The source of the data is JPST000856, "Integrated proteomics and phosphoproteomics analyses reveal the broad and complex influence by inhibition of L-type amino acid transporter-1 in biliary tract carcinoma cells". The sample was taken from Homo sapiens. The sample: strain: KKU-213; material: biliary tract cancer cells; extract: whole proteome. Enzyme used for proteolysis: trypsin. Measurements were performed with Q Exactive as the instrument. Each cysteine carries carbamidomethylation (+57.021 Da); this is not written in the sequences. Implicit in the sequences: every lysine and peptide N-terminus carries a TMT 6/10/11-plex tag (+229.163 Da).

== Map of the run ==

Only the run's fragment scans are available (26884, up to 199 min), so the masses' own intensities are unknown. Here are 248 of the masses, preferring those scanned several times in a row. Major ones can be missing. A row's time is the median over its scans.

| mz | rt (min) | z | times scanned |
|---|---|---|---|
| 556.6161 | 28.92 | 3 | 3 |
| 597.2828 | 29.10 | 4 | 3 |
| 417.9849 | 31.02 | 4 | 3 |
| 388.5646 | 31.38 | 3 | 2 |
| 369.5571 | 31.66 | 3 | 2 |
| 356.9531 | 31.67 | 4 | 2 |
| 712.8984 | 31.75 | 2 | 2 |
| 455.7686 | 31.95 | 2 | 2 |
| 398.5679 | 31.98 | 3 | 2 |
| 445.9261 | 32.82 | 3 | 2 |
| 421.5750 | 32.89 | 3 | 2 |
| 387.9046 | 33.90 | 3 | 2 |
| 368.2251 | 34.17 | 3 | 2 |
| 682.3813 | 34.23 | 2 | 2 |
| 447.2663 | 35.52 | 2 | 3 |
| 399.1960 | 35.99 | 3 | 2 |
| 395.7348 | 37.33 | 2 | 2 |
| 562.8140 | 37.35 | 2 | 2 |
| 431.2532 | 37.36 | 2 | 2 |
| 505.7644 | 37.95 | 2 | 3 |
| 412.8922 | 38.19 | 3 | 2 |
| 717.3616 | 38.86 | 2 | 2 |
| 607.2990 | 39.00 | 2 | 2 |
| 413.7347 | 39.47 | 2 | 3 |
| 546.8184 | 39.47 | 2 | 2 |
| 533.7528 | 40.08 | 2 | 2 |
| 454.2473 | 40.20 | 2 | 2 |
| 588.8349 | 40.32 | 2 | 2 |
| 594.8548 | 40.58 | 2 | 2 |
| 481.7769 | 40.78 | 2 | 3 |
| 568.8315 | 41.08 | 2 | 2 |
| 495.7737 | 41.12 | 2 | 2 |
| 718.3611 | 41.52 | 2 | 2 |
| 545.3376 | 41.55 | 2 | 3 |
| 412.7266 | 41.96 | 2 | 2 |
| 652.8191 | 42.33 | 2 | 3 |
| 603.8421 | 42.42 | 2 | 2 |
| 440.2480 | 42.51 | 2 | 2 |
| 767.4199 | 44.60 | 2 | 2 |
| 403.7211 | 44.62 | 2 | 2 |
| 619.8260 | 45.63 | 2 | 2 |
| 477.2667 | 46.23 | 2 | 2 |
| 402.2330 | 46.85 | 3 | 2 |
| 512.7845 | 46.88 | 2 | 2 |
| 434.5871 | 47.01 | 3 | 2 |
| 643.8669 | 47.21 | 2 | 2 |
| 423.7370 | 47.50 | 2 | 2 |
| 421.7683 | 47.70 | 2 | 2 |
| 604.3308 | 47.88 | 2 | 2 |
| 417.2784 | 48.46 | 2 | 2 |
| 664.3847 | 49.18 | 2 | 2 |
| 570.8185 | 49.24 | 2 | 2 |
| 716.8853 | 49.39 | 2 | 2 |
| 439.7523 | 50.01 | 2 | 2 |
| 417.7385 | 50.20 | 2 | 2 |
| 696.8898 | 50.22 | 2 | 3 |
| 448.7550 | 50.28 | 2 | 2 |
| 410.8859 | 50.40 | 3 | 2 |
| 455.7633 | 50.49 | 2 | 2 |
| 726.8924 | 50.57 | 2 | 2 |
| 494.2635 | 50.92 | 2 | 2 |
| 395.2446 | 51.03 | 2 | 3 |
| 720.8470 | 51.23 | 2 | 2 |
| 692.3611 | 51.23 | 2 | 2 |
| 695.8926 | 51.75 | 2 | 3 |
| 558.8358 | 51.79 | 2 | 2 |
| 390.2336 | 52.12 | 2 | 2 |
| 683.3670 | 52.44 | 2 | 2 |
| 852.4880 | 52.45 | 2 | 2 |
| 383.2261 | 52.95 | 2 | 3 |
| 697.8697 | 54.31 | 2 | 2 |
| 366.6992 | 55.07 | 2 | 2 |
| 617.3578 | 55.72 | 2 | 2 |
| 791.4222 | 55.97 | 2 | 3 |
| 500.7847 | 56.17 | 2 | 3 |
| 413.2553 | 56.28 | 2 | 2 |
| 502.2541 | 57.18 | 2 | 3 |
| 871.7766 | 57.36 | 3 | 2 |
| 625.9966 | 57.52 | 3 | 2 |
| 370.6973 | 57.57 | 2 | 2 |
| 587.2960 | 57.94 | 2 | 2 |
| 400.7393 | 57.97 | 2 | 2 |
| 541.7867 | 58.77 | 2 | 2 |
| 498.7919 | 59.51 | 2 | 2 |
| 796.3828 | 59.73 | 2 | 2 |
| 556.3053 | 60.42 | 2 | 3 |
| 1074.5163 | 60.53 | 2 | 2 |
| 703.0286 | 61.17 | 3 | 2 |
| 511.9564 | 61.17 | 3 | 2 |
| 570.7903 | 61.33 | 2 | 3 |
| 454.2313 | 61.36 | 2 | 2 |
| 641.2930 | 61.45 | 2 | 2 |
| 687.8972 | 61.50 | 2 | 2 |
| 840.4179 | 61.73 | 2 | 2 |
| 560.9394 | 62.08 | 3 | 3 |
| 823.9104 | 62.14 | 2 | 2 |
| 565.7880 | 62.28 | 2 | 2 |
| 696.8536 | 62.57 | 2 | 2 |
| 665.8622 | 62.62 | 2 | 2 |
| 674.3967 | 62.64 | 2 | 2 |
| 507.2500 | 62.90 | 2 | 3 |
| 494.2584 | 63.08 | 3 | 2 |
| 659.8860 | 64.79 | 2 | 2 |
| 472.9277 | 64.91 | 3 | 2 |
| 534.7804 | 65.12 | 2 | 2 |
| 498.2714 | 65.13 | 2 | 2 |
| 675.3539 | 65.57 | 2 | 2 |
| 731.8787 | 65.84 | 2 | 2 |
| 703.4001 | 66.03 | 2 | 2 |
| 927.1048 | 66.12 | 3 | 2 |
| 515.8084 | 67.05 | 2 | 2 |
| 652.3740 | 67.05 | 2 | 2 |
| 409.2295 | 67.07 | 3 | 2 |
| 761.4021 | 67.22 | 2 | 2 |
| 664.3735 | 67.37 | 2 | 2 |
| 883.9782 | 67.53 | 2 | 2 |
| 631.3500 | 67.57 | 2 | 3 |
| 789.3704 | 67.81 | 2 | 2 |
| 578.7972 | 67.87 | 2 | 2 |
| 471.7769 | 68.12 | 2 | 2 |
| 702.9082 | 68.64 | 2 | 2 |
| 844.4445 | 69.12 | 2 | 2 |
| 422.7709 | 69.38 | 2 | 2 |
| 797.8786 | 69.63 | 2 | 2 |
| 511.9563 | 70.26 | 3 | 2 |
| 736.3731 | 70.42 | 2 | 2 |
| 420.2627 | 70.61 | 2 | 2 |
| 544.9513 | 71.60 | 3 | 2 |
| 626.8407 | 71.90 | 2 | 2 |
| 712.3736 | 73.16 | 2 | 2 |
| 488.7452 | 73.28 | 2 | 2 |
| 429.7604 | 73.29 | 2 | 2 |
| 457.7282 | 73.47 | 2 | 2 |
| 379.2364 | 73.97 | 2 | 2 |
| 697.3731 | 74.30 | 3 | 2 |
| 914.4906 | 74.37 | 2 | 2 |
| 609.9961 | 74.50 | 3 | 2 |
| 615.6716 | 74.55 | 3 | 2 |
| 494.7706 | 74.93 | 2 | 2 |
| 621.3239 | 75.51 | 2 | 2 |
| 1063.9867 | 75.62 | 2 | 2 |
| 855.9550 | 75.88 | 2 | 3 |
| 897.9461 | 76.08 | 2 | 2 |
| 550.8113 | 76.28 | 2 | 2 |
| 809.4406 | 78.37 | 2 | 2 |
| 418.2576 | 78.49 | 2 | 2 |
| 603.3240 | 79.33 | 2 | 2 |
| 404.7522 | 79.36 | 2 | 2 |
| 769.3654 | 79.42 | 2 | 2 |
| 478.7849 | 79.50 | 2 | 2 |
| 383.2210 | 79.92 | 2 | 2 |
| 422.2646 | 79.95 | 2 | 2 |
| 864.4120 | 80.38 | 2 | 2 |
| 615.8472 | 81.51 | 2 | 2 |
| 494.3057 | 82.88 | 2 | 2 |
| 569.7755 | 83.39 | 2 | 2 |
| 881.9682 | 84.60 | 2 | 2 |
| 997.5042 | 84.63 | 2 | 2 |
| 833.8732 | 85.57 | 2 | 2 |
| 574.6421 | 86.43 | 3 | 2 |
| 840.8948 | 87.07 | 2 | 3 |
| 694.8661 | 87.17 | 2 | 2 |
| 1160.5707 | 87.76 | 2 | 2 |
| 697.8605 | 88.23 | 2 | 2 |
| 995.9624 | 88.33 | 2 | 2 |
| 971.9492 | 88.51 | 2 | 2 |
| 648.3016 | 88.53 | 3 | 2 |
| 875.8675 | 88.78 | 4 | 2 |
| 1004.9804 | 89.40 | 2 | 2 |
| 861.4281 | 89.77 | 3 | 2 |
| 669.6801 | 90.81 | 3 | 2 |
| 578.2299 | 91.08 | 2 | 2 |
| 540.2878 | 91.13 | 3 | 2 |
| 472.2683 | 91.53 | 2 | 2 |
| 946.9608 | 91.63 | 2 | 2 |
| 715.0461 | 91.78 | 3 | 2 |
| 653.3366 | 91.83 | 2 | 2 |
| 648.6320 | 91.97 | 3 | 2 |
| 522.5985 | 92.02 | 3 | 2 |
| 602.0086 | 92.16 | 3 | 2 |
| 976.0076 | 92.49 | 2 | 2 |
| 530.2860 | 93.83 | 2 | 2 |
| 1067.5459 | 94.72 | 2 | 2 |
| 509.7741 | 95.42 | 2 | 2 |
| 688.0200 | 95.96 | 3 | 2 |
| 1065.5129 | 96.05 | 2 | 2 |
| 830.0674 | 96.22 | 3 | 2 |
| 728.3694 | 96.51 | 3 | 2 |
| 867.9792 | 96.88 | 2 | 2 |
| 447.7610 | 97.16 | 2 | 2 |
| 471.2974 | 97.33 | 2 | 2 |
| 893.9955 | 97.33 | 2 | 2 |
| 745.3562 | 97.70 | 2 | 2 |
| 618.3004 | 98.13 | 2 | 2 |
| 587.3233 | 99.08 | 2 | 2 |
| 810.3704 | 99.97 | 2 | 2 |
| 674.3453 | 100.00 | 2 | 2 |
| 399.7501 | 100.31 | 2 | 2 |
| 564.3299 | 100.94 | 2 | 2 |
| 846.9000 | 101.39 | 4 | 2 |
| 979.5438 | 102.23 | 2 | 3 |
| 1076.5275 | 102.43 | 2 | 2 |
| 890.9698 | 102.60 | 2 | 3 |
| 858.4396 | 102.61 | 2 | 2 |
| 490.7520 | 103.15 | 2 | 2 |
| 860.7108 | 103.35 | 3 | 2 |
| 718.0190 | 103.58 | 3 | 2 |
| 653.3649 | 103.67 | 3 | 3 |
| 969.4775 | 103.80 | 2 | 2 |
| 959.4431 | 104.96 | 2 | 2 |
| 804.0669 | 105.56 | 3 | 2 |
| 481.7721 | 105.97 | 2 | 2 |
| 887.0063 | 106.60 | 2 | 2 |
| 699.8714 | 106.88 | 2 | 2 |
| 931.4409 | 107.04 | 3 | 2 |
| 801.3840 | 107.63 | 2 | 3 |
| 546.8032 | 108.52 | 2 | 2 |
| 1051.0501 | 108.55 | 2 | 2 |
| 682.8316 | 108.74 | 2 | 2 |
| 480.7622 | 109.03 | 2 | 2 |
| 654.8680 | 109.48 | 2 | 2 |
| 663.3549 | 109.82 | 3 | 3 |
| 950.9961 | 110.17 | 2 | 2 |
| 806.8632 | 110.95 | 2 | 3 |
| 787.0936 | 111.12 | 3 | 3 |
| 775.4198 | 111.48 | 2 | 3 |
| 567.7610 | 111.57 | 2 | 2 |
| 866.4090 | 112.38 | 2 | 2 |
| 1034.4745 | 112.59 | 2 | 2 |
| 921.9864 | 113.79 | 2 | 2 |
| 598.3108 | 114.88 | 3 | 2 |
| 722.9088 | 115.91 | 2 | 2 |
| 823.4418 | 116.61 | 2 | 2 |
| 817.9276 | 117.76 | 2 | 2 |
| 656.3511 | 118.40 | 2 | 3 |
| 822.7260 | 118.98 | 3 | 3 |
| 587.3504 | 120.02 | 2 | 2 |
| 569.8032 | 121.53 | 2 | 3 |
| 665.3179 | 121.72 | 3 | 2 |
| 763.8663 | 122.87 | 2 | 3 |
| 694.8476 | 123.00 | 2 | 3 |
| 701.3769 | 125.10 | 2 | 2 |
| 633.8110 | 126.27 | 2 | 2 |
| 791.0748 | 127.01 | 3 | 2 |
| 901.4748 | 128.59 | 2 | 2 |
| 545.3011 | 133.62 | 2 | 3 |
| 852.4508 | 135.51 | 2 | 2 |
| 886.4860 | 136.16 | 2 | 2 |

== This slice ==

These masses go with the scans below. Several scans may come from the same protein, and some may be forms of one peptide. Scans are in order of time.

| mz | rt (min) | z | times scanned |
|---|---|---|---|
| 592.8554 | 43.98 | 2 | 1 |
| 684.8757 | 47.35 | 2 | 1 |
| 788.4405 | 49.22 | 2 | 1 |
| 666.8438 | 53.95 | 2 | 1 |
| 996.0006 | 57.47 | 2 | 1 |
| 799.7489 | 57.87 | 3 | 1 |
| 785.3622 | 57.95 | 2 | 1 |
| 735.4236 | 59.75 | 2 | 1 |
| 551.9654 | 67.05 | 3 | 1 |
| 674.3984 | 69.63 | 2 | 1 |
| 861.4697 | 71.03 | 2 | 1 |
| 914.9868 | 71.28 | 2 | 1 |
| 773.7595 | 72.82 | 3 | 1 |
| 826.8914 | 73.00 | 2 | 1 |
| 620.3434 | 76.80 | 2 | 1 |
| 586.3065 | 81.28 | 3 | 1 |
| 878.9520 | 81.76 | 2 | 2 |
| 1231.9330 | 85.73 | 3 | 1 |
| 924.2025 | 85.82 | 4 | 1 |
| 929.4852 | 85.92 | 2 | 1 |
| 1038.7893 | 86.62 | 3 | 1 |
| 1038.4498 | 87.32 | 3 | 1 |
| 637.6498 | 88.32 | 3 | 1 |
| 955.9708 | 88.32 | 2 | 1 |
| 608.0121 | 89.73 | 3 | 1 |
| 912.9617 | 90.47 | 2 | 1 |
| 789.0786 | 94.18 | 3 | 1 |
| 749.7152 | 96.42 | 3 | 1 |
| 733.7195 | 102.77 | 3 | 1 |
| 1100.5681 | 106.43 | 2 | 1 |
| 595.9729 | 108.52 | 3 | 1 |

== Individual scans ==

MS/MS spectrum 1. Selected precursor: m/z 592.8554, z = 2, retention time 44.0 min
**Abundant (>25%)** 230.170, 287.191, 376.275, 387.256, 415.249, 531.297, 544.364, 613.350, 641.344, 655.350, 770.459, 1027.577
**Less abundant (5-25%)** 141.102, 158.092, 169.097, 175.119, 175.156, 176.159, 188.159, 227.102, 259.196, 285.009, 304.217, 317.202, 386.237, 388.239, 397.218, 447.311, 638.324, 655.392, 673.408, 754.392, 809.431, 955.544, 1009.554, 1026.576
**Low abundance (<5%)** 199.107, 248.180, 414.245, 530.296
Top candidate: GQPEPAK [secure, 99%]
Source protein: RNA-binding protein 28 (RBM28, Q9NW13)
Interpreted peaks: PA-CO internal 141.102 | PA internal 169.097 | PE-CO internal 199.107 | PE internal 227.102 | whole tag 230.170 | a1 259.196 | b1 287.191 | y1 376.275 | a2 387.256 | b2 415.249 | y2 447.311 | y3 544.364 | a4 613.350 | b4 641.344 | y4-H2O 655.392 | y4 673.408 | y5 770.459 | b6 809.431

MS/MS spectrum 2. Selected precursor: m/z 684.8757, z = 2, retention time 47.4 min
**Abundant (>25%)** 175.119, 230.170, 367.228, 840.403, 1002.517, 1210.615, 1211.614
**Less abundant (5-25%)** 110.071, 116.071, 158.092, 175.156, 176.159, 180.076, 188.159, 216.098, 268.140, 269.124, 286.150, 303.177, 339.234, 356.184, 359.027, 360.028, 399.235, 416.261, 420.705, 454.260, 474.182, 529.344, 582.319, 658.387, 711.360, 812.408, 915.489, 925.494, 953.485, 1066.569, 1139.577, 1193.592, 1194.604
Top candidate: HSQEELLQR [secure, 99%]
Source protein: Enhancer of mRNA-decapping protein 4 (EDC4, Q6P2E9)
Interpreted peaks: imm(H) 110.071 | y1-NH3 158.092 | y1 175.119 | SQ internal 216.098 | whole tag 230.170 | y2-NH3 286.150 | y2 303.177 | a1 339.234 | b4++ 356.184 | b1 367.228 | y3-NH3 399.235 | y3 416.261 | b5++ 420.705 | b2 454.260 | SQEE internal 474.182 | y4 529.344 | b3 582.319 | y5 658.387 | b4 711.360 | a5 812.408 | b5 840.403 | y7 915.489 | a6 925.494 | b6 953.485 | y8 1002.517 | b7 1066.569

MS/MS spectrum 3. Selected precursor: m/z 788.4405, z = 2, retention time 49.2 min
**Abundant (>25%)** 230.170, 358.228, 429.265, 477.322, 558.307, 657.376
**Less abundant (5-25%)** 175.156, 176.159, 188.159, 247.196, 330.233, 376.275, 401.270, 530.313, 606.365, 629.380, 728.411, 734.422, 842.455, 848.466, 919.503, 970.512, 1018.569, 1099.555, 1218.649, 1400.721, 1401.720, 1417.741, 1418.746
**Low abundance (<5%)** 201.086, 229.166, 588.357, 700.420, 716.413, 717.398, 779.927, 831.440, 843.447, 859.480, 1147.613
Top candidate: QAEVANQETK [secure, 99%]
Source protein: Non-histone chromosomal protein HMG-14 (HMGN1, P05114)
Interpreted peaks: AE internal 201.086 | whole tag 230.170 | a1 330.233 | b1 358.228 | y1 376.275 | a2 401.270 | b2 429.265 | y2 477.322 | a3 530.313 | b3 558.307 | y3-H2O 588.357 | y3 606.365 | a4 629.380 | b4 657.376 | a5 700.420 | y4-H2O 716.413 | y4-NH3 717.398 | b5 728.411 | y4 734.422 | prec-NH3++ 779.927 | y5-NH3 831.440 | b6 842.455 | y5 848.466 | y6 919.503 | b7 970.512 | y7 1018.569 | b8 1099.555 | y8 1147.613 | y9 1218.649

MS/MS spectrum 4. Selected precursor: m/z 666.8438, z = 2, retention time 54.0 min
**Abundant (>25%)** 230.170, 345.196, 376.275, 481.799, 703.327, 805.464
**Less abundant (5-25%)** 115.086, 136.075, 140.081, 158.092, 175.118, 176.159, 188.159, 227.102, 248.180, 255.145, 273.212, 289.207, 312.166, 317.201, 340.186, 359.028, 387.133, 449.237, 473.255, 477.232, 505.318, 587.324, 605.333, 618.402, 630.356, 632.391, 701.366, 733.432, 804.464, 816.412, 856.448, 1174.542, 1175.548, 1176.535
Top candidate: SCPELTSGPR [secure, 99%]
Source protein: Chromatin assembly factor 1 subunit A (CHAF1A, Q13111)
Interpreted peaks: y1-NH3 158.092 | y1 175.118 | whole tag 230.170 | y2-NH3 255.145 | a1 289.207 | y3-NH3 312.166 | b1 317.201 | PEL internal 340.186 | CPE internal 387.133 | a2 449.237 | b2 477.232 | y6 630.356 | b4 703.327 | b5 816.412 | y8 856.448

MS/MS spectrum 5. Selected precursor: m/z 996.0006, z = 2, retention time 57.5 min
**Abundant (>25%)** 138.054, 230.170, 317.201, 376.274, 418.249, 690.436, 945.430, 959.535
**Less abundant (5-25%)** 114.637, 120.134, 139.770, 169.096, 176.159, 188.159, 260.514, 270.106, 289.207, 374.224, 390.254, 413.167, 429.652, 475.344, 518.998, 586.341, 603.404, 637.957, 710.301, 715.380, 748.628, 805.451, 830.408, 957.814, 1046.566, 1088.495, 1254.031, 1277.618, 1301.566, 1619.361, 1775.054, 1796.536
Top candidate: STPAEDDSPGDSQVK [secure, 99%]
Source protein: Isoform 4 of LIM domain and actin-binding protein 1 (LIMA1, Q9UHB6-4)
Interpreted peaks: PA internal 169.096 | whole tag 230.170 | PGD internal 270.106 | a1 289.207 | b1 317.201 | y1 376.274 | a2 390.254 | PAED internal 413.167 | b2 418.249 | y2 475.344 | b4 586.341 | y3 603.404 | y4 690.436 | b5 715.380 | y5 805.451 | b6 830.408 | b7 945.430 | y7 959.535 | y8 1046.566 | b11 1301.566

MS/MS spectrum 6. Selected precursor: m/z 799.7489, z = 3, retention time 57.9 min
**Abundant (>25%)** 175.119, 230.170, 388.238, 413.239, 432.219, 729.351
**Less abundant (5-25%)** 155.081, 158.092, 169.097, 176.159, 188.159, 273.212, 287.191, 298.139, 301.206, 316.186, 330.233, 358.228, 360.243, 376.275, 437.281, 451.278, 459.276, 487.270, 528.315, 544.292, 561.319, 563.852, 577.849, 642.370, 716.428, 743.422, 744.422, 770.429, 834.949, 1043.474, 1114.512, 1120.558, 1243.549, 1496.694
Top candidate: GAEGKPGVEAGQEPAEAGER [secure, 99%]
Source protein: Next to BRCA1 gene 1 protein (NBR1, Q14596)
Interpreted peaks: PG internal 155.081 | y1-NH3 158.092 | PA internal 169.097 | y1 175.119 | whole tag 230.170 | b1 287.191 | EPA internal 298.139 | a2 330.233 | b2 358.228 | y4 432.219 | b5++ 451.278 | a3 459.276 | b3 487.270 | b7++ 528.315 | b4 544.292 | b8++ 577.849 | b9++ 642.370 | y7 729.351 | b12++ 770.429 | b13++ 834.949 | y10 1043.474 | y11 1114.512 | y12 1243.549 | y15 1496.694

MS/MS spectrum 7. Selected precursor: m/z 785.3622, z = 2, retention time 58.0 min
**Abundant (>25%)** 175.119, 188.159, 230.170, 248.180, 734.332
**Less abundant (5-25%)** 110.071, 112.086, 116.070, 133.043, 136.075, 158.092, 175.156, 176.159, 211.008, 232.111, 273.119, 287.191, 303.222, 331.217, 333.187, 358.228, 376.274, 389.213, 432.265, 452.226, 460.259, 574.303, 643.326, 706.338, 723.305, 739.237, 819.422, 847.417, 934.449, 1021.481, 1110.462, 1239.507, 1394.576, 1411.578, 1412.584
Top candidate: TENCLSSCVDR [secure, 99%]
Source protein: Mitochondrial import inner membrane translocase subunit Tim8 B (TIMM8B, Q9Y5J9)
Interpreted peaks: imm(R-NH3) 112.086 | imm(C(cam)) 133.043 | y1-NH3 158.092 | y1 175.119 | whole tag 230.170 | y2-NH3 273.119 | a1 303.222 | b1 331.217 | y3 389.213 | a2 432.265 | b2 460.259 | b3 574.303 | a4 706.338 | y6 723.305 | b4 734.332 | a5 819.422 | b5 847.417 | b6 934.449 | b7 1021.481 | y9 1110.462 | y10 1239.507

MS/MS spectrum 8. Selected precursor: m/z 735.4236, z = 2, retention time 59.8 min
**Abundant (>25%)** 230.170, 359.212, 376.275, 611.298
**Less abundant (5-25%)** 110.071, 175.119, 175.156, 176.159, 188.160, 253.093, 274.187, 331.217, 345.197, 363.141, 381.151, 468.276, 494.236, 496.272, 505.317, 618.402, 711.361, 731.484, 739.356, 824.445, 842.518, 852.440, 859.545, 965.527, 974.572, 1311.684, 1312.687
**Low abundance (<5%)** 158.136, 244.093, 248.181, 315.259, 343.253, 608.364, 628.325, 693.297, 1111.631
Top candidate: EHDQLIEK [secure, 99%]
Source protein: Exportin-1 (XPO1, O14980)
Interpreted peaks: imm(H) 110.071 | whole tag 230.170 | DQ internal 244.093 | HD internal 253.093 | a1 331.217 | b1 359.212 | y1 376.275 | HDQ internal 381.151 | a2 468.276 | HDQL internal 494.236 | b2 496.272 | y2 505.317 | b3 611.298 | y3 618.402 | a4 711.361 | y4 731.484 | b4 739.356 | a5 824.445 | y5-NH3 842.518 | b5 852.440 | y5 859.545 | b6 965.527 | y6 974.572 | y7 1111.631

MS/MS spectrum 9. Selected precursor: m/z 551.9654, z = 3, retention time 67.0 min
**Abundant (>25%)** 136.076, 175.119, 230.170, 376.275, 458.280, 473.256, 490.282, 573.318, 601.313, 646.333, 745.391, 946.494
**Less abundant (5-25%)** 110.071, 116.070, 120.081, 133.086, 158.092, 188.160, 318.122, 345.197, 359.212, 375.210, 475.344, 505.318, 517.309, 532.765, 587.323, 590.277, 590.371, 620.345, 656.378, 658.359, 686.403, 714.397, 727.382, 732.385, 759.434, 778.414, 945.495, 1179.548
Top candidate: FRTDEADDVK [probable, 90%]
Source protein: Ribosome quality control complex subunit NEMF (NEMF, O60524)
Interpreted peaks: imm(F) 120.081 | whole tag 230.170 | b4++ 375.210 | y1 376.275 | y2 475.344 | b7++ 532.765 | b8++ 590.277 | y3 590.371 | b4-NH3 732.385 | b8 1179.548

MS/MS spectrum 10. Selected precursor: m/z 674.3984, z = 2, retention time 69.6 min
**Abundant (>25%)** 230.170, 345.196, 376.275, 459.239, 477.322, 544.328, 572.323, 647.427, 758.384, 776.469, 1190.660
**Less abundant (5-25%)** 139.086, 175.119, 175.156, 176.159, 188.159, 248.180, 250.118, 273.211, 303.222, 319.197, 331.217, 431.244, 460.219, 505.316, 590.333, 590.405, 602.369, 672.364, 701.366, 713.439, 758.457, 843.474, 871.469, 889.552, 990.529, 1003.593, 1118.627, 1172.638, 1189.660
Top candidate: DNLTAVEK [secure, 98%]
Source protein: Microtubule-associated protein 9 (MAP9, Q49MG5)
Interpreted peaks: whole tag 230.170 | b1 345.196 | y1 376.275 | a2 431.244 | b2 459.239 | y2 505.316 | a3 544.328 | b3 572.323 | y5-H2O 758.457 | y5 776.469 | b6 843.474 | y6 889.552 | y7 1003.593

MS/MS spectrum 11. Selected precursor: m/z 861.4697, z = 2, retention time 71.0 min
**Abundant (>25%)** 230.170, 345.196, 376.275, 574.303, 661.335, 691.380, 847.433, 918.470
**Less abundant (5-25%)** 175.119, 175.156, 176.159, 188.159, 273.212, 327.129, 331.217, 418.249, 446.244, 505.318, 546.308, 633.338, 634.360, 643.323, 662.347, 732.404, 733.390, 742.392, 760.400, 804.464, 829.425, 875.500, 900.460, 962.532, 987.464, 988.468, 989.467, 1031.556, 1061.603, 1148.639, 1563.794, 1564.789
Top candidate: DTQSVSAIGEEK [secure, 99%]
Source protein: RNA-binding protein 28 (RBM28, Q9NW13)
Interpreted peaks: whole tag 230.170 | b1 345.196 | y1 376.275 | a2 418.249 | b2 446.244 | y2 505.318 | a3 546.308 | b3 574.303 | a4 633.338 | y3 634.360 | b4-H2O 643.323 | b4 661.335 | y4 691.380 | a5 732.404 | b5-H2O 742.392 | b5 760.400 | y5 804.464 | b6-H2O 829.425 | b6 847.433 | y6 875.500 | b7-H2O 900.460 | b7 918.470 | y7 962.532 | b8 1031.556 | y8 1061.603 | y9 1148.639

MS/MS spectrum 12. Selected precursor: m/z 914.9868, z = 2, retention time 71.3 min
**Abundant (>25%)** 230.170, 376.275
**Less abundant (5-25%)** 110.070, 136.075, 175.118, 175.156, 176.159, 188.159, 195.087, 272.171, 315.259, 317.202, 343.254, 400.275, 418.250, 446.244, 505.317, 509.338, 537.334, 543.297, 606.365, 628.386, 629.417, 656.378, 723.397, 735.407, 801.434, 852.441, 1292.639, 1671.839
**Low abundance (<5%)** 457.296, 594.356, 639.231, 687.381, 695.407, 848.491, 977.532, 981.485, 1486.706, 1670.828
Top candidate: LGHGEEELETEK [secure, 99%]
Source protein: RNA helicase aquarius (AQR, O60306)
Interpreted peaks: imm(H) 110.070 | whole tag 230.170 | a1 315.259 | b1 343.254 | y1 376.275 | b2 400.275 | y2 505.317 | a3 509.338 | b3 537.334 | b4 594.356 | y3 606.365 | a5 695.407 | b5 723.397 | y4 735.407 | y5 848.491 | b6 852.441 | y6 977.532 | b7 981.485 | y9 1292.639 | y11 1486.706

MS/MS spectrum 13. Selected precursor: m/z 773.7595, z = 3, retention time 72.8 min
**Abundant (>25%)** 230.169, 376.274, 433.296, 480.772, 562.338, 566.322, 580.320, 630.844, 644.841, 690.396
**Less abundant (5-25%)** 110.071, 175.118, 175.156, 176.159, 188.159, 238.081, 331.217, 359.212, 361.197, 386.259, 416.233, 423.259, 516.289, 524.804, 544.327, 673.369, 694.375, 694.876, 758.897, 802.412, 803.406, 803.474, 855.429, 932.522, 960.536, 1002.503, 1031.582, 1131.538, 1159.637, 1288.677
Top candidate: EKEDAQEVELQEGK [secure, 99%]
Source protein: A-kinase anchor protein 12 (AKAP12, Q02952)
Interpreted peaks: whole tag 230.169 | a1 331.217 | b1 359.212 | y1 376.274 | b3++ 423.259 | y2 433.296 | b4++ 480.772 | b5++ 516.289 | y3-H2O 544.327 | y3 562.338 | b6++ 580.320 | b7++ 644.841 | y4-NH3 673.369 | y4 690.396 | b8++ 694.375 | b8++ isotope 694.876 | b9++ 758.897 | y5 803.474 | y6 932.522 | b4 960.536 | b5 1031.582 | b6 1159.637 | b7 1288.677

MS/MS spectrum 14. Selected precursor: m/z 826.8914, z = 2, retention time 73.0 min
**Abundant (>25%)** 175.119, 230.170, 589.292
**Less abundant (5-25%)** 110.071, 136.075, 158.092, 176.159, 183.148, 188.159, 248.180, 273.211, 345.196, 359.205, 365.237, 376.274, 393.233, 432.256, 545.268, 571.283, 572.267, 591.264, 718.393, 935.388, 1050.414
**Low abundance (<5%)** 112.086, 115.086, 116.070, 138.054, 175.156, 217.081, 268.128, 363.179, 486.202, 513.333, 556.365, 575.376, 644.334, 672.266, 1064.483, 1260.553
Top candidate: YPLN[Deamidated]CADPTSER [favoured, 75%]
Source protein: Tyrosine-protein phosphatase non-receptor type 11 (PTPN11, Q06124), if the peptide is right
Interpreted peaks: imm(R-NH3) 112.086 | imm(Y) 136.075 | y1-NH3 158.092 | y1 175.119 | SE internal 217.081 | whole tag 230.170 | a1 365.237 | b1 393.233 | PLN[Deamidated]C internal 486.202 | y5-H2O 571.283 | y5-NH3 572.267 | a3 575.376 | y5 589.292 | PLN[Deamidated]CAD internal 672.266 | b4 718.393 | y8 935.388 | y9 1050.414 | b7 1064.483 | y11 1260.553

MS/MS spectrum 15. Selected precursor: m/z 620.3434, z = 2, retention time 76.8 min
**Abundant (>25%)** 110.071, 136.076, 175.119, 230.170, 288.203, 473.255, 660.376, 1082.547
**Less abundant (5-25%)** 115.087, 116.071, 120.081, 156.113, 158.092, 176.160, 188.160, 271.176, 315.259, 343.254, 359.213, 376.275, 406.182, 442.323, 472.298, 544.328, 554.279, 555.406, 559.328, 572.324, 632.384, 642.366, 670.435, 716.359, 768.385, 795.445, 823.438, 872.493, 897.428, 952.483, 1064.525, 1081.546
Top candidate: LESTYEIR [secure, 99%]
Source protein: RNA helicase aquarius (AQR, O60306)
Interpreted peaks: imm(Y) 136.076 | y1-NH3 158.092 | y1 175.119 | whole tag 230.170 | y2-NH3 271.176 | y2 288.203 | a1 315.259 | b1 343.254 | b2 472.298 | b3 559.328 | a4 632.384 | b4-H2O 642.366 | b4 660.376 | y6 768.385 | a5 795.445 | b5 823.438 | y7 897.428 | b6 952.483
Probable co-eluting peptide: IVLDSDAAEYGGHQR (3+), giving b2 442.323 | y5 554.279 | b3 555.406 | b4 670.435 | b6 872.493

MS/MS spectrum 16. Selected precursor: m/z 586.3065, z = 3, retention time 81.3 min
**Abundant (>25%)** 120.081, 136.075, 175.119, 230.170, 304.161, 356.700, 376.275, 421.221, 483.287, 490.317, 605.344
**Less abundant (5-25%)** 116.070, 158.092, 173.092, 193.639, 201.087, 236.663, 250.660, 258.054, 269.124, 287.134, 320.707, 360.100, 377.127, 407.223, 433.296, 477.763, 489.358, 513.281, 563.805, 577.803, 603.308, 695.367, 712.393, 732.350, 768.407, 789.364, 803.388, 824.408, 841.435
Top candidate: RNPDELAEALDER [secure, 99%]
Source protein: PDZ domain-containing protein GIPC1 (GIPC1, O14908)
Interpreted peaks: y1-NH3 158.092 | AE-CO internal 173.092 | y1 175.119 | b1++ 193.639 | AE internal 201.087 | whole tag 230.170 | b2++ 250.660 | y2-NH3 287.134 | y2 304.161 | b4++ 356.700 | b5++ 421.221 | b6++ 477.763 | b2-NH3 483.287 | b7++ 513.281 | b8++ 577.803 | y5 603.308 | b4-NH3 695.367 | b4 712.393 | y6 732.350 | y7 803.388 | b5-NH3 824.408 | b5 841.435

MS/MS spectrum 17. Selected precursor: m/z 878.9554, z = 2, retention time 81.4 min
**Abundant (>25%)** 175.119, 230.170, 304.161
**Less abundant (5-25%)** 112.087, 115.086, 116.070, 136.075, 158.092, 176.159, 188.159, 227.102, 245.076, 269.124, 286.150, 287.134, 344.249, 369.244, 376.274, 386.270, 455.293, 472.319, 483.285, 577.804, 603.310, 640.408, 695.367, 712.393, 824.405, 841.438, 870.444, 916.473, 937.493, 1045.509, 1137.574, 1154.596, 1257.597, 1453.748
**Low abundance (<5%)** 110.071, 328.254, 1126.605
Same neutral mass as scan 16, at another charge and at about the same time. Recurring here: scan 16's b4, b5, b8++, y1, y2 and y5.
Top candidate: RNPDELAEALDER [secure, 99%]
Source protein: PDZ domain-containing protein GIPC1 (GIPC1, O14908)
Interpreted peaks: imm(R-NH3) 112.087 | y1-NH3 158.092 | y1 175.119 | whole tag 230.170 | DE internal 245.076 | y2-H2O 286.150 | y2-NH3 287.134 | y2 304.161 | b1 386.270 | a2 472.319 | b2-NH3 483.285 | b8++ 577.804 | y5 603.310 | b4-NH3 695.367 | b4 712.393 | b5-NH3 824.405 | b5 841.438 | prec-NH3++ 870.444 | y8 916.473 | b6-NH3 937.493 | y9 1045.509 | a8 1126.605 | b8-NH3 1137.574 | b8 1154.596 | y11 1257.597 | b11 1453.748

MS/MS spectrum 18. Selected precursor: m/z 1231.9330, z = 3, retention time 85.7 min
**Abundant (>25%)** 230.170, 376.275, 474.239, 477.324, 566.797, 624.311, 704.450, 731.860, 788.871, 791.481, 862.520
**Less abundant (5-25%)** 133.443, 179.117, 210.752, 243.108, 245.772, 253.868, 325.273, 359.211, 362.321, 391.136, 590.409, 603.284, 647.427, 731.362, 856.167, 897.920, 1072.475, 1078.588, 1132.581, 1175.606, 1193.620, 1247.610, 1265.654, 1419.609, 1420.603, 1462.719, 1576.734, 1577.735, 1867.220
Top candidate: EDEKGDDVDDPENQNSALADTDASGGLTK [secure, 99%]
Source protein: A-kinase anchor protein 12 (AKAP12, Q02952)
Interpreted peaks: whole tag 230.170 | NQ internal 243.108 | b1 359.211 | y1 376.275 | b2 474.239 | y2 477.324 | b6++ 566.797 | y3 590.409 | b3 603.284 | b7++ 624.311 | y4 647.427 | y5 704.450 | b9++ 731.362 | b10++ 788.871 | y6 791.481 | y7 862.520 | y9 1078.588 | b6 1132.581 | y10-H2O 1175.606 | y10 1193.620 | b7 1247.610 | b10 1576.734 | b10 isotope 1577.735

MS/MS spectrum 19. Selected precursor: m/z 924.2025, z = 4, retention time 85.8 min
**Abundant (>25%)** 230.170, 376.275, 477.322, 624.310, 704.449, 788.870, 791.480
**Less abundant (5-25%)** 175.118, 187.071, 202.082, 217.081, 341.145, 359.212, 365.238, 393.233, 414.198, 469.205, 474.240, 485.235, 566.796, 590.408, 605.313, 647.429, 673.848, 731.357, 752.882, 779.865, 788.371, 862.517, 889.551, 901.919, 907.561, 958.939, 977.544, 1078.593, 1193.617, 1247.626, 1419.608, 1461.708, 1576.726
Same neutral mass as scan 18, in a different charge state and at about the same time. Shared peaks include scan 18's y2, y3, y4, y5, y6, y7, y9 and y10.
Top candidate: EDEKGDDVDDPENQNSALADTDASGGLTK [secure, 99%]
Source protein: A-kinase anchor protein 12 (AKAP12, Q02952)
Interpreted peaks: AD internal 187.071 | NS internal 202.082 | DT internal 217.081 | whole tag 230.170 | PEN internal 341.145 | b1 359.212 | y1 376.275 | PENQ internal 469.205 | b2 474.240 | y2 477.322 | b6++ 566.796 | y3 590.408 | b7++ 624.310 | y4 647.429 | b8++ 673.848 | y5 704.449 | b9++ 731.357 | b10-H2O++ 779.865 | b10++ 788.870 | y6 791.480 | y7 862.517 | b12++ 901.919 | b13++ 958.939 | y8 977.544 | y9 1078.593 | y10 1193.617 | b9 1461.708 | b10 1576.726

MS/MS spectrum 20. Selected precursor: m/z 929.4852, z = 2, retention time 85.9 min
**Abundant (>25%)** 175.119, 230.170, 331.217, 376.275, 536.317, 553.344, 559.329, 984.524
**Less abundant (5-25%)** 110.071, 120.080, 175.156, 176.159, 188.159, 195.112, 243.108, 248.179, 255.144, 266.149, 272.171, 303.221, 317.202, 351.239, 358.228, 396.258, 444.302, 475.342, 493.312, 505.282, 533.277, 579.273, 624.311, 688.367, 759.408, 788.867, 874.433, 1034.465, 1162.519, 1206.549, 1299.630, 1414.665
Top candidate: TLN[Deamidated]EADCATVPPAIR [secure, 99%]
Source protein: Succinate dehydrogenase [ubiquinone] flavoprotein subunit, mitochondrial (SDHA, P31040)
Interpreted peaks: y1 175.119 | PP internal 195.112 | whole tag 230.170 | PPA internal 266.149 | a1 303.221 | b1 331.217 | b2 444.302 | y5-NH3 536.317 | y5 553.344 | b3 559.329 | b4 688.367 | b5 759.408 | b6 874.433 | y9 984.524 | b7 1034.465 | b9 1206.549 | y12 1299.630 | y13 1414.665

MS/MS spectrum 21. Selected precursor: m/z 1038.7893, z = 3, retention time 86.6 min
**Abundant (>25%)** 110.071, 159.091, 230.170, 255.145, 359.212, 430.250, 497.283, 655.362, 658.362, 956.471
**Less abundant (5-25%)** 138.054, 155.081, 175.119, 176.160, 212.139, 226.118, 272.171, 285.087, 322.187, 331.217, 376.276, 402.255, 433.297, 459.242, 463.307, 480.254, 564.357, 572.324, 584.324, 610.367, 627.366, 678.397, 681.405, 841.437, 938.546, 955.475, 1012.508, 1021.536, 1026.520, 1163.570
Top candidate: EAPGAWDCSVEN[Deamidated]GGCEHACNAIPGAPR at M+2 [probable, 90%]
Source protein: Thrombomodulin (THBD, P07204)
Interpreted peaks: imm(H) 110.071 | PG internal 155.081 | imm(W) 159.091 | y1 175.119 | APG internal 226.118 | whole tag 230.170 | y2-NH3 255.145 | y2 272.171 | a1 331.217 | b1 359.212 | a2 402.255 | b2 430.250 | y5-NH3 480.254 | y5 497.283 | b4 584.324 | y6 610.367 | a5 627.366 | b5 655.362 | y7 681.405 | b6 841.437 | y9 955.475 | b7 956.471 | y10 1026.520 | y11 1163.570

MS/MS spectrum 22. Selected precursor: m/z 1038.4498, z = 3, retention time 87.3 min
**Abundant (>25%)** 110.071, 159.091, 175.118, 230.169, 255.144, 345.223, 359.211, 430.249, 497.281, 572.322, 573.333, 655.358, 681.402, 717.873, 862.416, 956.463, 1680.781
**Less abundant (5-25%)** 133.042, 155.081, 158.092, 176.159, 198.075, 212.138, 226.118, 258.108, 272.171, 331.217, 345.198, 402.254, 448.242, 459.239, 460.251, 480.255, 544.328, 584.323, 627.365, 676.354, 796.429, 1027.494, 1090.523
Top candidate: EAPGAWDCSVEN[Deamidated]GGCEHACN[Deamidated]AIPGAPR [favoured, 65%]
Source protein: Thrombomodulin (THBD, P07204), if the peptide is right
Interpreted peaks: imm(H) 110.071 | imm(C(cam)) 133.042 | PG internal 155.081 | y1-NH3 158.092 | imm(W) 159.091 | y1 175.118 | APG internal 226.118 | whole tag 230.169 | y2-NH3 255.144 | y2 272.171 | a1 331.217 | b1 359.211 | a2 402.254 | b2 430.249 | y5-NH3 480.255 | y5 497.281 | b4 584.323 | a5 627.365 | b5 655.358 | y7 681.402 | y8 796.429 | b7 956.463 | y10 1027.494

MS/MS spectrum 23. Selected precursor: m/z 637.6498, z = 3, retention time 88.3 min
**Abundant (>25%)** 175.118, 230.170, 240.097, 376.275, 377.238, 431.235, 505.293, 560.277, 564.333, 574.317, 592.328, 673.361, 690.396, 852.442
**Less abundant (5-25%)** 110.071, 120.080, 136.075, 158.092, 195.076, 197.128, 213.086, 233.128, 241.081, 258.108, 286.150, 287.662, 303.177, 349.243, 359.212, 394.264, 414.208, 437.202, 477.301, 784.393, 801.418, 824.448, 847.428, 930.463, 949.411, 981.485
Top candidate: FQSPYEEQLEQQR [probable, 90%]
Source protein: Golgi integral membrane protein 4 (GOLIM4, O00461)
Interpreted peaks: imm(F) 120.080 | imm(Y) 136.075 | y1-NH3 158.092 | y1 175.118 | whole tag 230.170 | EQ-H2O internal 240.097 | EQ internal 258.108 | y2-NH3 286.150 | y2 303.177 | a1 349.243 | b1 377.238 | y3-NH3 414.208 | y3 431.235 | a2 477.301 | b2 505.293 | y4 560.277 | a3 564.333 | b3-H2O 574.317 | b3 592.328 | y5 673.361 | y6-NH3 784.393 | y6 801.418 | a5 824.448 | b5 852.442 | y7 930.463 | b6 981.485

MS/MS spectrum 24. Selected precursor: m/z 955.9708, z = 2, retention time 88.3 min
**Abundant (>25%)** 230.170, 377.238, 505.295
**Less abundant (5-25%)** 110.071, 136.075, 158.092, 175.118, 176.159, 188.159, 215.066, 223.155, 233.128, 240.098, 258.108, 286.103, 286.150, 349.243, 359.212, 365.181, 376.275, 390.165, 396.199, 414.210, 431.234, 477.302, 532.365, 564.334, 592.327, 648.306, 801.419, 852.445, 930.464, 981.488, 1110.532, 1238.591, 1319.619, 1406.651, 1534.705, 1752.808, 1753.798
The same neutral mass as scan 23, in a different charge state and at about the same time. The peaks in common include scan 23's b2, b3, b5, b6, y1, y3, y6 and y7.
Top candidate: FQSPYEEQLEQQR [probable, 90%]
Source protein: Golgi integral membrane protein 4 (GOLIM4, O00461)
Interpreted peaks: imm(Y) 136.075 | y1-NH3 158.092 | y1 175.118 | whole tag 230.170 | EQ-H2O internal 240.098 | EQ internal 258.108 | y2-NH3 286.150 | a1 349.243 | b1 377.238 | PYE internal 390.165 | y3-NH3 414.210 | y3 431.234 | a2 477.302 | b2 505.295 | a3 564.334 | b3 592.327 | y6 801.419 | b5 852.445 | y7 930.464 | b6 981.488 | b7 1110.532 | b8 1238.591 | y10 1319.619 | y11 1406.651 | y12 1534.705

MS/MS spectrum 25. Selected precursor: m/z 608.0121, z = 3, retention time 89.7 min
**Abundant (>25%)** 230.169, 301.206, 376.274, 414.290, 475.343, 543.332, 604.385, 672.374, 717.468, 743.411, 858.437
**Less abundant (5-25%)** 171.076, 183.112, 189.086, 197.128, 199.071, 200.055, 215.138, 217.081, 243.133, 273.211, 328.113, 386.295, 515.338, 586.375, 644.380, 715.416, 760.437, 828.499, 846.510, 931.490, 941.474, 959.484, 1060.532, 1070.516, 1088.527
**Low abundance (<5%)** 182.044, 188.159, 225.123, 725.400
Top candidate: unassigned

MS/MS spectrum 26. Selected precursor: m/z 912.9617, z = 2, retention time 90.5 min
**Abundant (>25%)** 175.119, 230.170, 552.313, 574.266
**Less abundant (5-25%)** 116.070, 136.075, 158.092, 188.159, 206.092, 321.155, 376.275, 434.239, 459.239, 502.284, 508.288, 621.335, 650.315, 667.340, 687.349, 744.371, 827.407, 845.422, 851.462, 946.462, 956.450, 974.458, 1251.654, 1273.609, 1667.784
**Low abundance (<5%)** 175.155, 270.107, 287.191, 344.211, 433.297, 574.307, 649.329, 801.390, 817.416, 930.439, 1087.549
Top candidate: GGDDLGTEIAN[Deamidated]TLYR [secure, 99%]
Source protein: Exosome complex component RRP42 (EXOSC7, Q15024)
Interpreted peaks: imm(Y) 136.075 | y1-NH3 158.092 | y1 175.119 | whole tag 230.170 | b1 287.191 | y2-NH3 321.155 | b2 344.211 | y3-NH3 434.239 | b3 459.239 | y4 552.313 | b4 574.266 | y5-H2O 649.329 | y5-NH3 650.315 | y5 667.340 | b5 687.349 | b6 744.371 | b7-H2O 827.407 | b7 845.422 | y7 851.462 | a8 946.462 | b8-H2O 956.450 | b8 974.458 | b9 1087.549 | y11 1251.654 | b11 1273.609

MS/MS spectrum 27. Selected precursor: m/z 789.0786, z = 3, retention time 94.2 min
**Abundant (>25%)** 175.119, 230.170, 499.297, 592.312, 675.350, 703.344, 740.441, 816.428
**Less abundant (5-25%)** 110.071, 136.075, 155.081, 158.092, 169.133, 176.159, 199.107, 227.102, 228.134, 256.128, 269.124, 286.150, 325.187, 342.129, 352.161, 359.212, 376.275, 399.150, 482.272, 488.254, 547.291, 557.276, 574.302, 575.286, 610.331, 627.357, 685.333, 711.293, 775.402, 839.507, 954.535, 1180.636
Top candidate: EESQLPGTGGPEDVLQPVQR [secure, 99%]
Source protein: A-kinase anchor protein 12 (AKAP12, Q02952)
Interpreted peaks: PG internal 155.081 | y1-NH3 158.092 | y1 175.119 | PE-CO internal 199.107 | PE internal 227.102 | VQ internal 228.134 | whole tag 230.170 | PGT internal 256.128 | y2-NH3 286.150 | QPV internal 325.187 | PED internal 342.129 | b1 359.212 | GPED internal 399.150 | y4-NH3 482.272 | b2 488.254 | y4 499.297 | a3 547.291 | b3-H2O 557.276 | b3 575.286 | y5-NH3 610.331 | y5 627.357 | a4 675.350 | b4-H2O 685.333 | b4 703.344 | y6 740.441 | y15++ 775.402 | b5 816.428 | y7 839.507 | y8 954.535 | y10 1180.636

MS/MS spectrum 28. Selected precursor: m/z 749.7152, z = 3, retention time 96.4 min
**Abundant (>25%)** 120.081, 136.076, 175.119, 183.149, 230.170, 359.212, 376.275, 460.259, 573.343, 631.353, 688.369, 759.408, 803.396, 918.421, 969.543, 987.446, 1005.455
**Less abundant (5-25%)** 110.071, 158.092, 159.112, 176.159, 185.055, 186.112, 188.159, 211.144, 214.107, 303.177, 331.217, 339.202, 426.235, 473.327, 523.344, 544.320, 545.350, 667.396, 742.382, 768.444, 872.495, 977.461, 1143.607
Top candidate: ETIDN[Deamidated]N[Deamidated]SVSSPLQSLQQR [secure, 99%]
Source protein: Eukaryotic translation initiation factor 3 subunit E (EIF3E, P60228)
Interpreted peaks: y1-NH3 158.092 | y1 175.119 | PL-CO internal 183.149 | PL internal 211.144 | whole tag 230.170 | y2 303.177 | a1 331.217 | PLQ internal 339.202 | b1 359.212 | SPLQ internal 426.235 | b2 460.259 | y4 544.320 | a3 545.350 | b3 573.343 | y5 631.353 | b4 688.369 | y6-NH3 742.382 | y6 759.408 | b5 803.396 | y7 872.495 | b6 918.421 | y8 969.543 | a7 977.461 | b7-H2O 987.446 | b7 1005.455 | y10 1143.607

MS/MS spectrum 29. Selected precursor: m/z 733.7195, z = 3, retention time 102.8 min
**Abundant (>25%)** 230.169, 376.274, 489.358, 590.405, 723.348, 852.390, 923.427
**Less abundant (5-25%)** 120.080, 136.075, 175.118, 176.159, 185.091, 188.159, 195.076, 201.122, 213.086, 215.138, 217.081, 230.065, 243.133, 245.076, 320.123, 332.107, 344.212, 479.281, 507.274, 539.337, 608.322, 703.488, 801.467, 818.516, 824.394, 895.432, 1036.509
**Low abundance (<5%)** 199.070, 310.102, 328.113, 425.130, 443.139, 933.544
Top candidate: NYTDEAIETDDLTIK [secure, 99%]
Source protein: Proteasome subunit alpha type-7 (PSMA7, O14818)
Interpreted peaks: imm(Y) 136.075 | TD-H2O internal 199.070 | LT internal 215.138 | TD internal 217.081 | whole tag 230.169 | IE internal 243.133 | DE internal 245.076 | TDD internal 332.107 | b1 344.212 | y1 376.274 | a2 479.281 | y2 489.358 | b2 507.274 | y3 590.405 | b3 608.322 | y4 703.488 | b4 723.348 | y5 818.516 | a5 824.394 | b5 852.390 | a6 895.432 | b6 923.427 | y6 933.544 | b7 1036.509

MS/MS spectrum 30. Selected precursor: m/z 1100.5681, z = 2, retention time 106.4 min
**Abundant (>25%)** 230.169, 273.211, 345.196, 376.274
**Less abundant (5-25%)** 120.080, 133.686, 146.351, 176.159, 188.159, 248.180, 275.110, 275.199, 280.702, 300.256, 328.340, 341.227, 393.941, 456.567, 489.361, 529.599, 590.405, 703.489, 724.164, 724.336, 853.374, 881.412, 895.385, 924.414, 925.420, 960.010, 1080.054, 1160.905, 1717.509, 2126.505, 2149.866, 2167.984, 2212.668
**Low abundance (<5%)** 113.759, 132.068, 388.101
Relative to scan 29, the neutral mass is about 0.98 Da heavier. The peaks in common include that scan's y1, y2, y3 and y4. Moved by the same mass: scan 29's b1 to 345.196, b4 to 724.336, b5 to 853.374, b6 to 924.414.
Top candidate: N[Deamidated]YTDEAIETDDLTIK [secure, 99%]
Source protein: Proteasome subunit alpha type-7 (PSMA7, O14818)
Interpreted peaks: whole tag 230.169 | b1 345.196 | y1 376.274 | y2 489.361 | y3 590.405 | y4 703.489 | b4 724.336 | b5 853.374 | b6 924.414

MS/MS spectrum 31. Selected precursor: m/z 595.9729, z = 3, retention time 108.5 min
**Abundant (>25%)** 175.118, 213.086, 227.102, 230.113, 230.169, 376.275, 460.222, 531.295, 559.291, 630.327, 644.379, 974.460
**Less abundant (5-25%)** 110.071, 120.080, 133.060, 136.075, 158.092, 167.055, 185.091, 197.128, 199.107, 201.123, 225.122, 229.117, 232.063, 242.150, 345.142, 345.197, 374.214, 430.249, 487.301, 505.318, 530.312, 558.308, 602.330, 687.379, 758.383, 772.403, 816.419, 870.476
Top candidate: no confident match
Some peaks fit a peptide that may have been co-isolated: AETLPEVEAELAQR (3+), giving y1 175.118 | y3 374.214 | b2 430.249 | y4 487.301 | b3 531.295 | b4 644.379 | y6 687.379 | y7 816.419 | b6 870.476

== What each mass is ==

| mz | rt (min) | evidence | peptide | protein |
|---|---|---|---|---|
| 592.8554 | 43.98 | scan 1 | GQPEPAK | RBM28 |
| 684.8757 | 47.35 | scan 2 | HSQEELLQR | EDC4 |
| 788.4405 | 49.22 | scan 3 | QAEVANQETK | HMGN1 |
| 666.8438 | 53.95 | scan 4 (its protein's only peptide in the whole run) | SCPELTSGPR | CHAF1A (rests on one peptide) |
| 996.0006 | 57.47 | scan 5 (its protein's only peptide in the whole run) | STPAEDDSPGDSQVK | LIMA1 (rests on one peptide) |
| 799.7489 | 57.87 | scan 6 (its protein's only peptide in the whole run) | GAEGKPGVEAGQEPAEAGER | NBR1 (rests on one peptide) |
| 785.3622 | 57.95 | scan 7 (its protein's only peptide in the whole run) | TENCLSSCVDR | TIMM8B (rests on one peptide) |
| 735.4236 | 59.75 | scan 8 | EHDQLIEK | XPO1 |
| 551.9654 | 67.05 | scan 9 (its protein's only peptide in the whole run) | FRTDEADDVK | NEMF (rests on one peptide) |
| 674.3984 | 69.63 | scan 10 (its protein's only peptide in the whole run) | DNLTAVEK | MAP9 (rests on one peptide) |
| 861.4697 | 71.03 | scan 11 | DTQSVSAIGEEK | RBM28 |
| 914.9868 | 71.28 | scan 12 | LGHGEEELETEK | AQR |
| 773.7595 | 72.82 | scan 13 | EKEDAQEVELQEGK | AKAP12 |
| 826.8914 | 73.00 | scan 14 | YPLN[Deamidated]CADPTSER (uncertain) | PTPN11, if the peptide is right |
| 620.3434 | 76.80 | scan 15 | LESTYEIR | AQR |
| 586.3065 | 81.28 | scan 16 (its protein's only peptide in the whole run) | RNPDELAEALDER | GIPC1 (rests on one peptide) |
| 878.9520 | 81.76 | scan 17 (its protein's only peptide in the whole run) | RNPDELAEALDER | GIPC1 (rests on one peptide) |
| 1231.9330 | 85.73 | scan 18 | EDEKGDDVDDPENQNSALADTDASGGLTK | AKAP12 |
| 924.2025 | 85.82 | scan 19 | EDEKGDDVDDPENQNSALADTDASGGLTK | AKAP12 |
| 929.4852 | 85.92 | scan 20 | TLN[Deamidated]EADCATVPPAIR | SDHA |
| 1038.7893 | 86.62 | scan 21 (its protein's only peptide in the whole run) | EAPGAWDCSVEN[Deamidated]GGCEHACNAIPGAPR at M+2 | THBD (rests on one peptide) |
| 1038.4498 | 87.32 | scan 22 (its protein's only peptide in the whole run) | EAPGAWDCSVEN[Deamidated]GGCEHACN[Deamidated]AIPGAPR (uncertain) | THBD, if the peptide is right (rests on one peptide) |
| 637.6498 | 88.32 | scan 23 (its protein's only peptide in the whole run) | FQSPYEEQLEQQR | GOLIM4 (rests on one peptide) |
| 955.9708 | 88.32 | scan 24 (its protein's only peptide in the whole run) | FQSPYEEQLEQQR | GOLIM4 (rests on one peptide) |
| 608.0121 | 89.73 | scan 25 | unassigned | - |
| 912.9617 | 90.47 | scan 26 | GGDDLGTEIAN[Deamidated]TLYR | EXOSC7 |
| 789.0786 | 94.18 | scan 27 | EESQLPGTGGPEDVLQPVQR | AKAP12 |
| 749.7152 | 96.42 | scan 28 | ETIDN[Deamidated]N[Deamidated]SVSSPLQSLQQR | EIF3E |
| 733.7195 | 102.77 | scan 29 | NYTDEAIETDDLTIK | PSMA7 |
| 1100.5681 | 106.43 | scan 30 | N[Deamidated]YTDEAIETDDLTIK | PSMA7 |
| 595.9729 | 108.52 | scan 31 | unassigned | - |

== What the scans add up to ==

- Scans 1 and 11: 2 peptides of RNA-binding protein 28 (RBM28, Q9NW13). These scans cover residues 197-208 and 611-617 of its 759 residues.
- Scans 12 and 15: 2 peptides of RNA helicase aquarius (AQR, O60306). These scans cover residues 475-482 and 879-890 of its 1485 residues.
- Scans 13, 18, 19 and 27: 3 peptides of A-kinase anchor protein 12 (AKAP12, Q02952). These scans cover residues 1052-1071, 1697-1725 and 1737-1750 of its 1782 residues.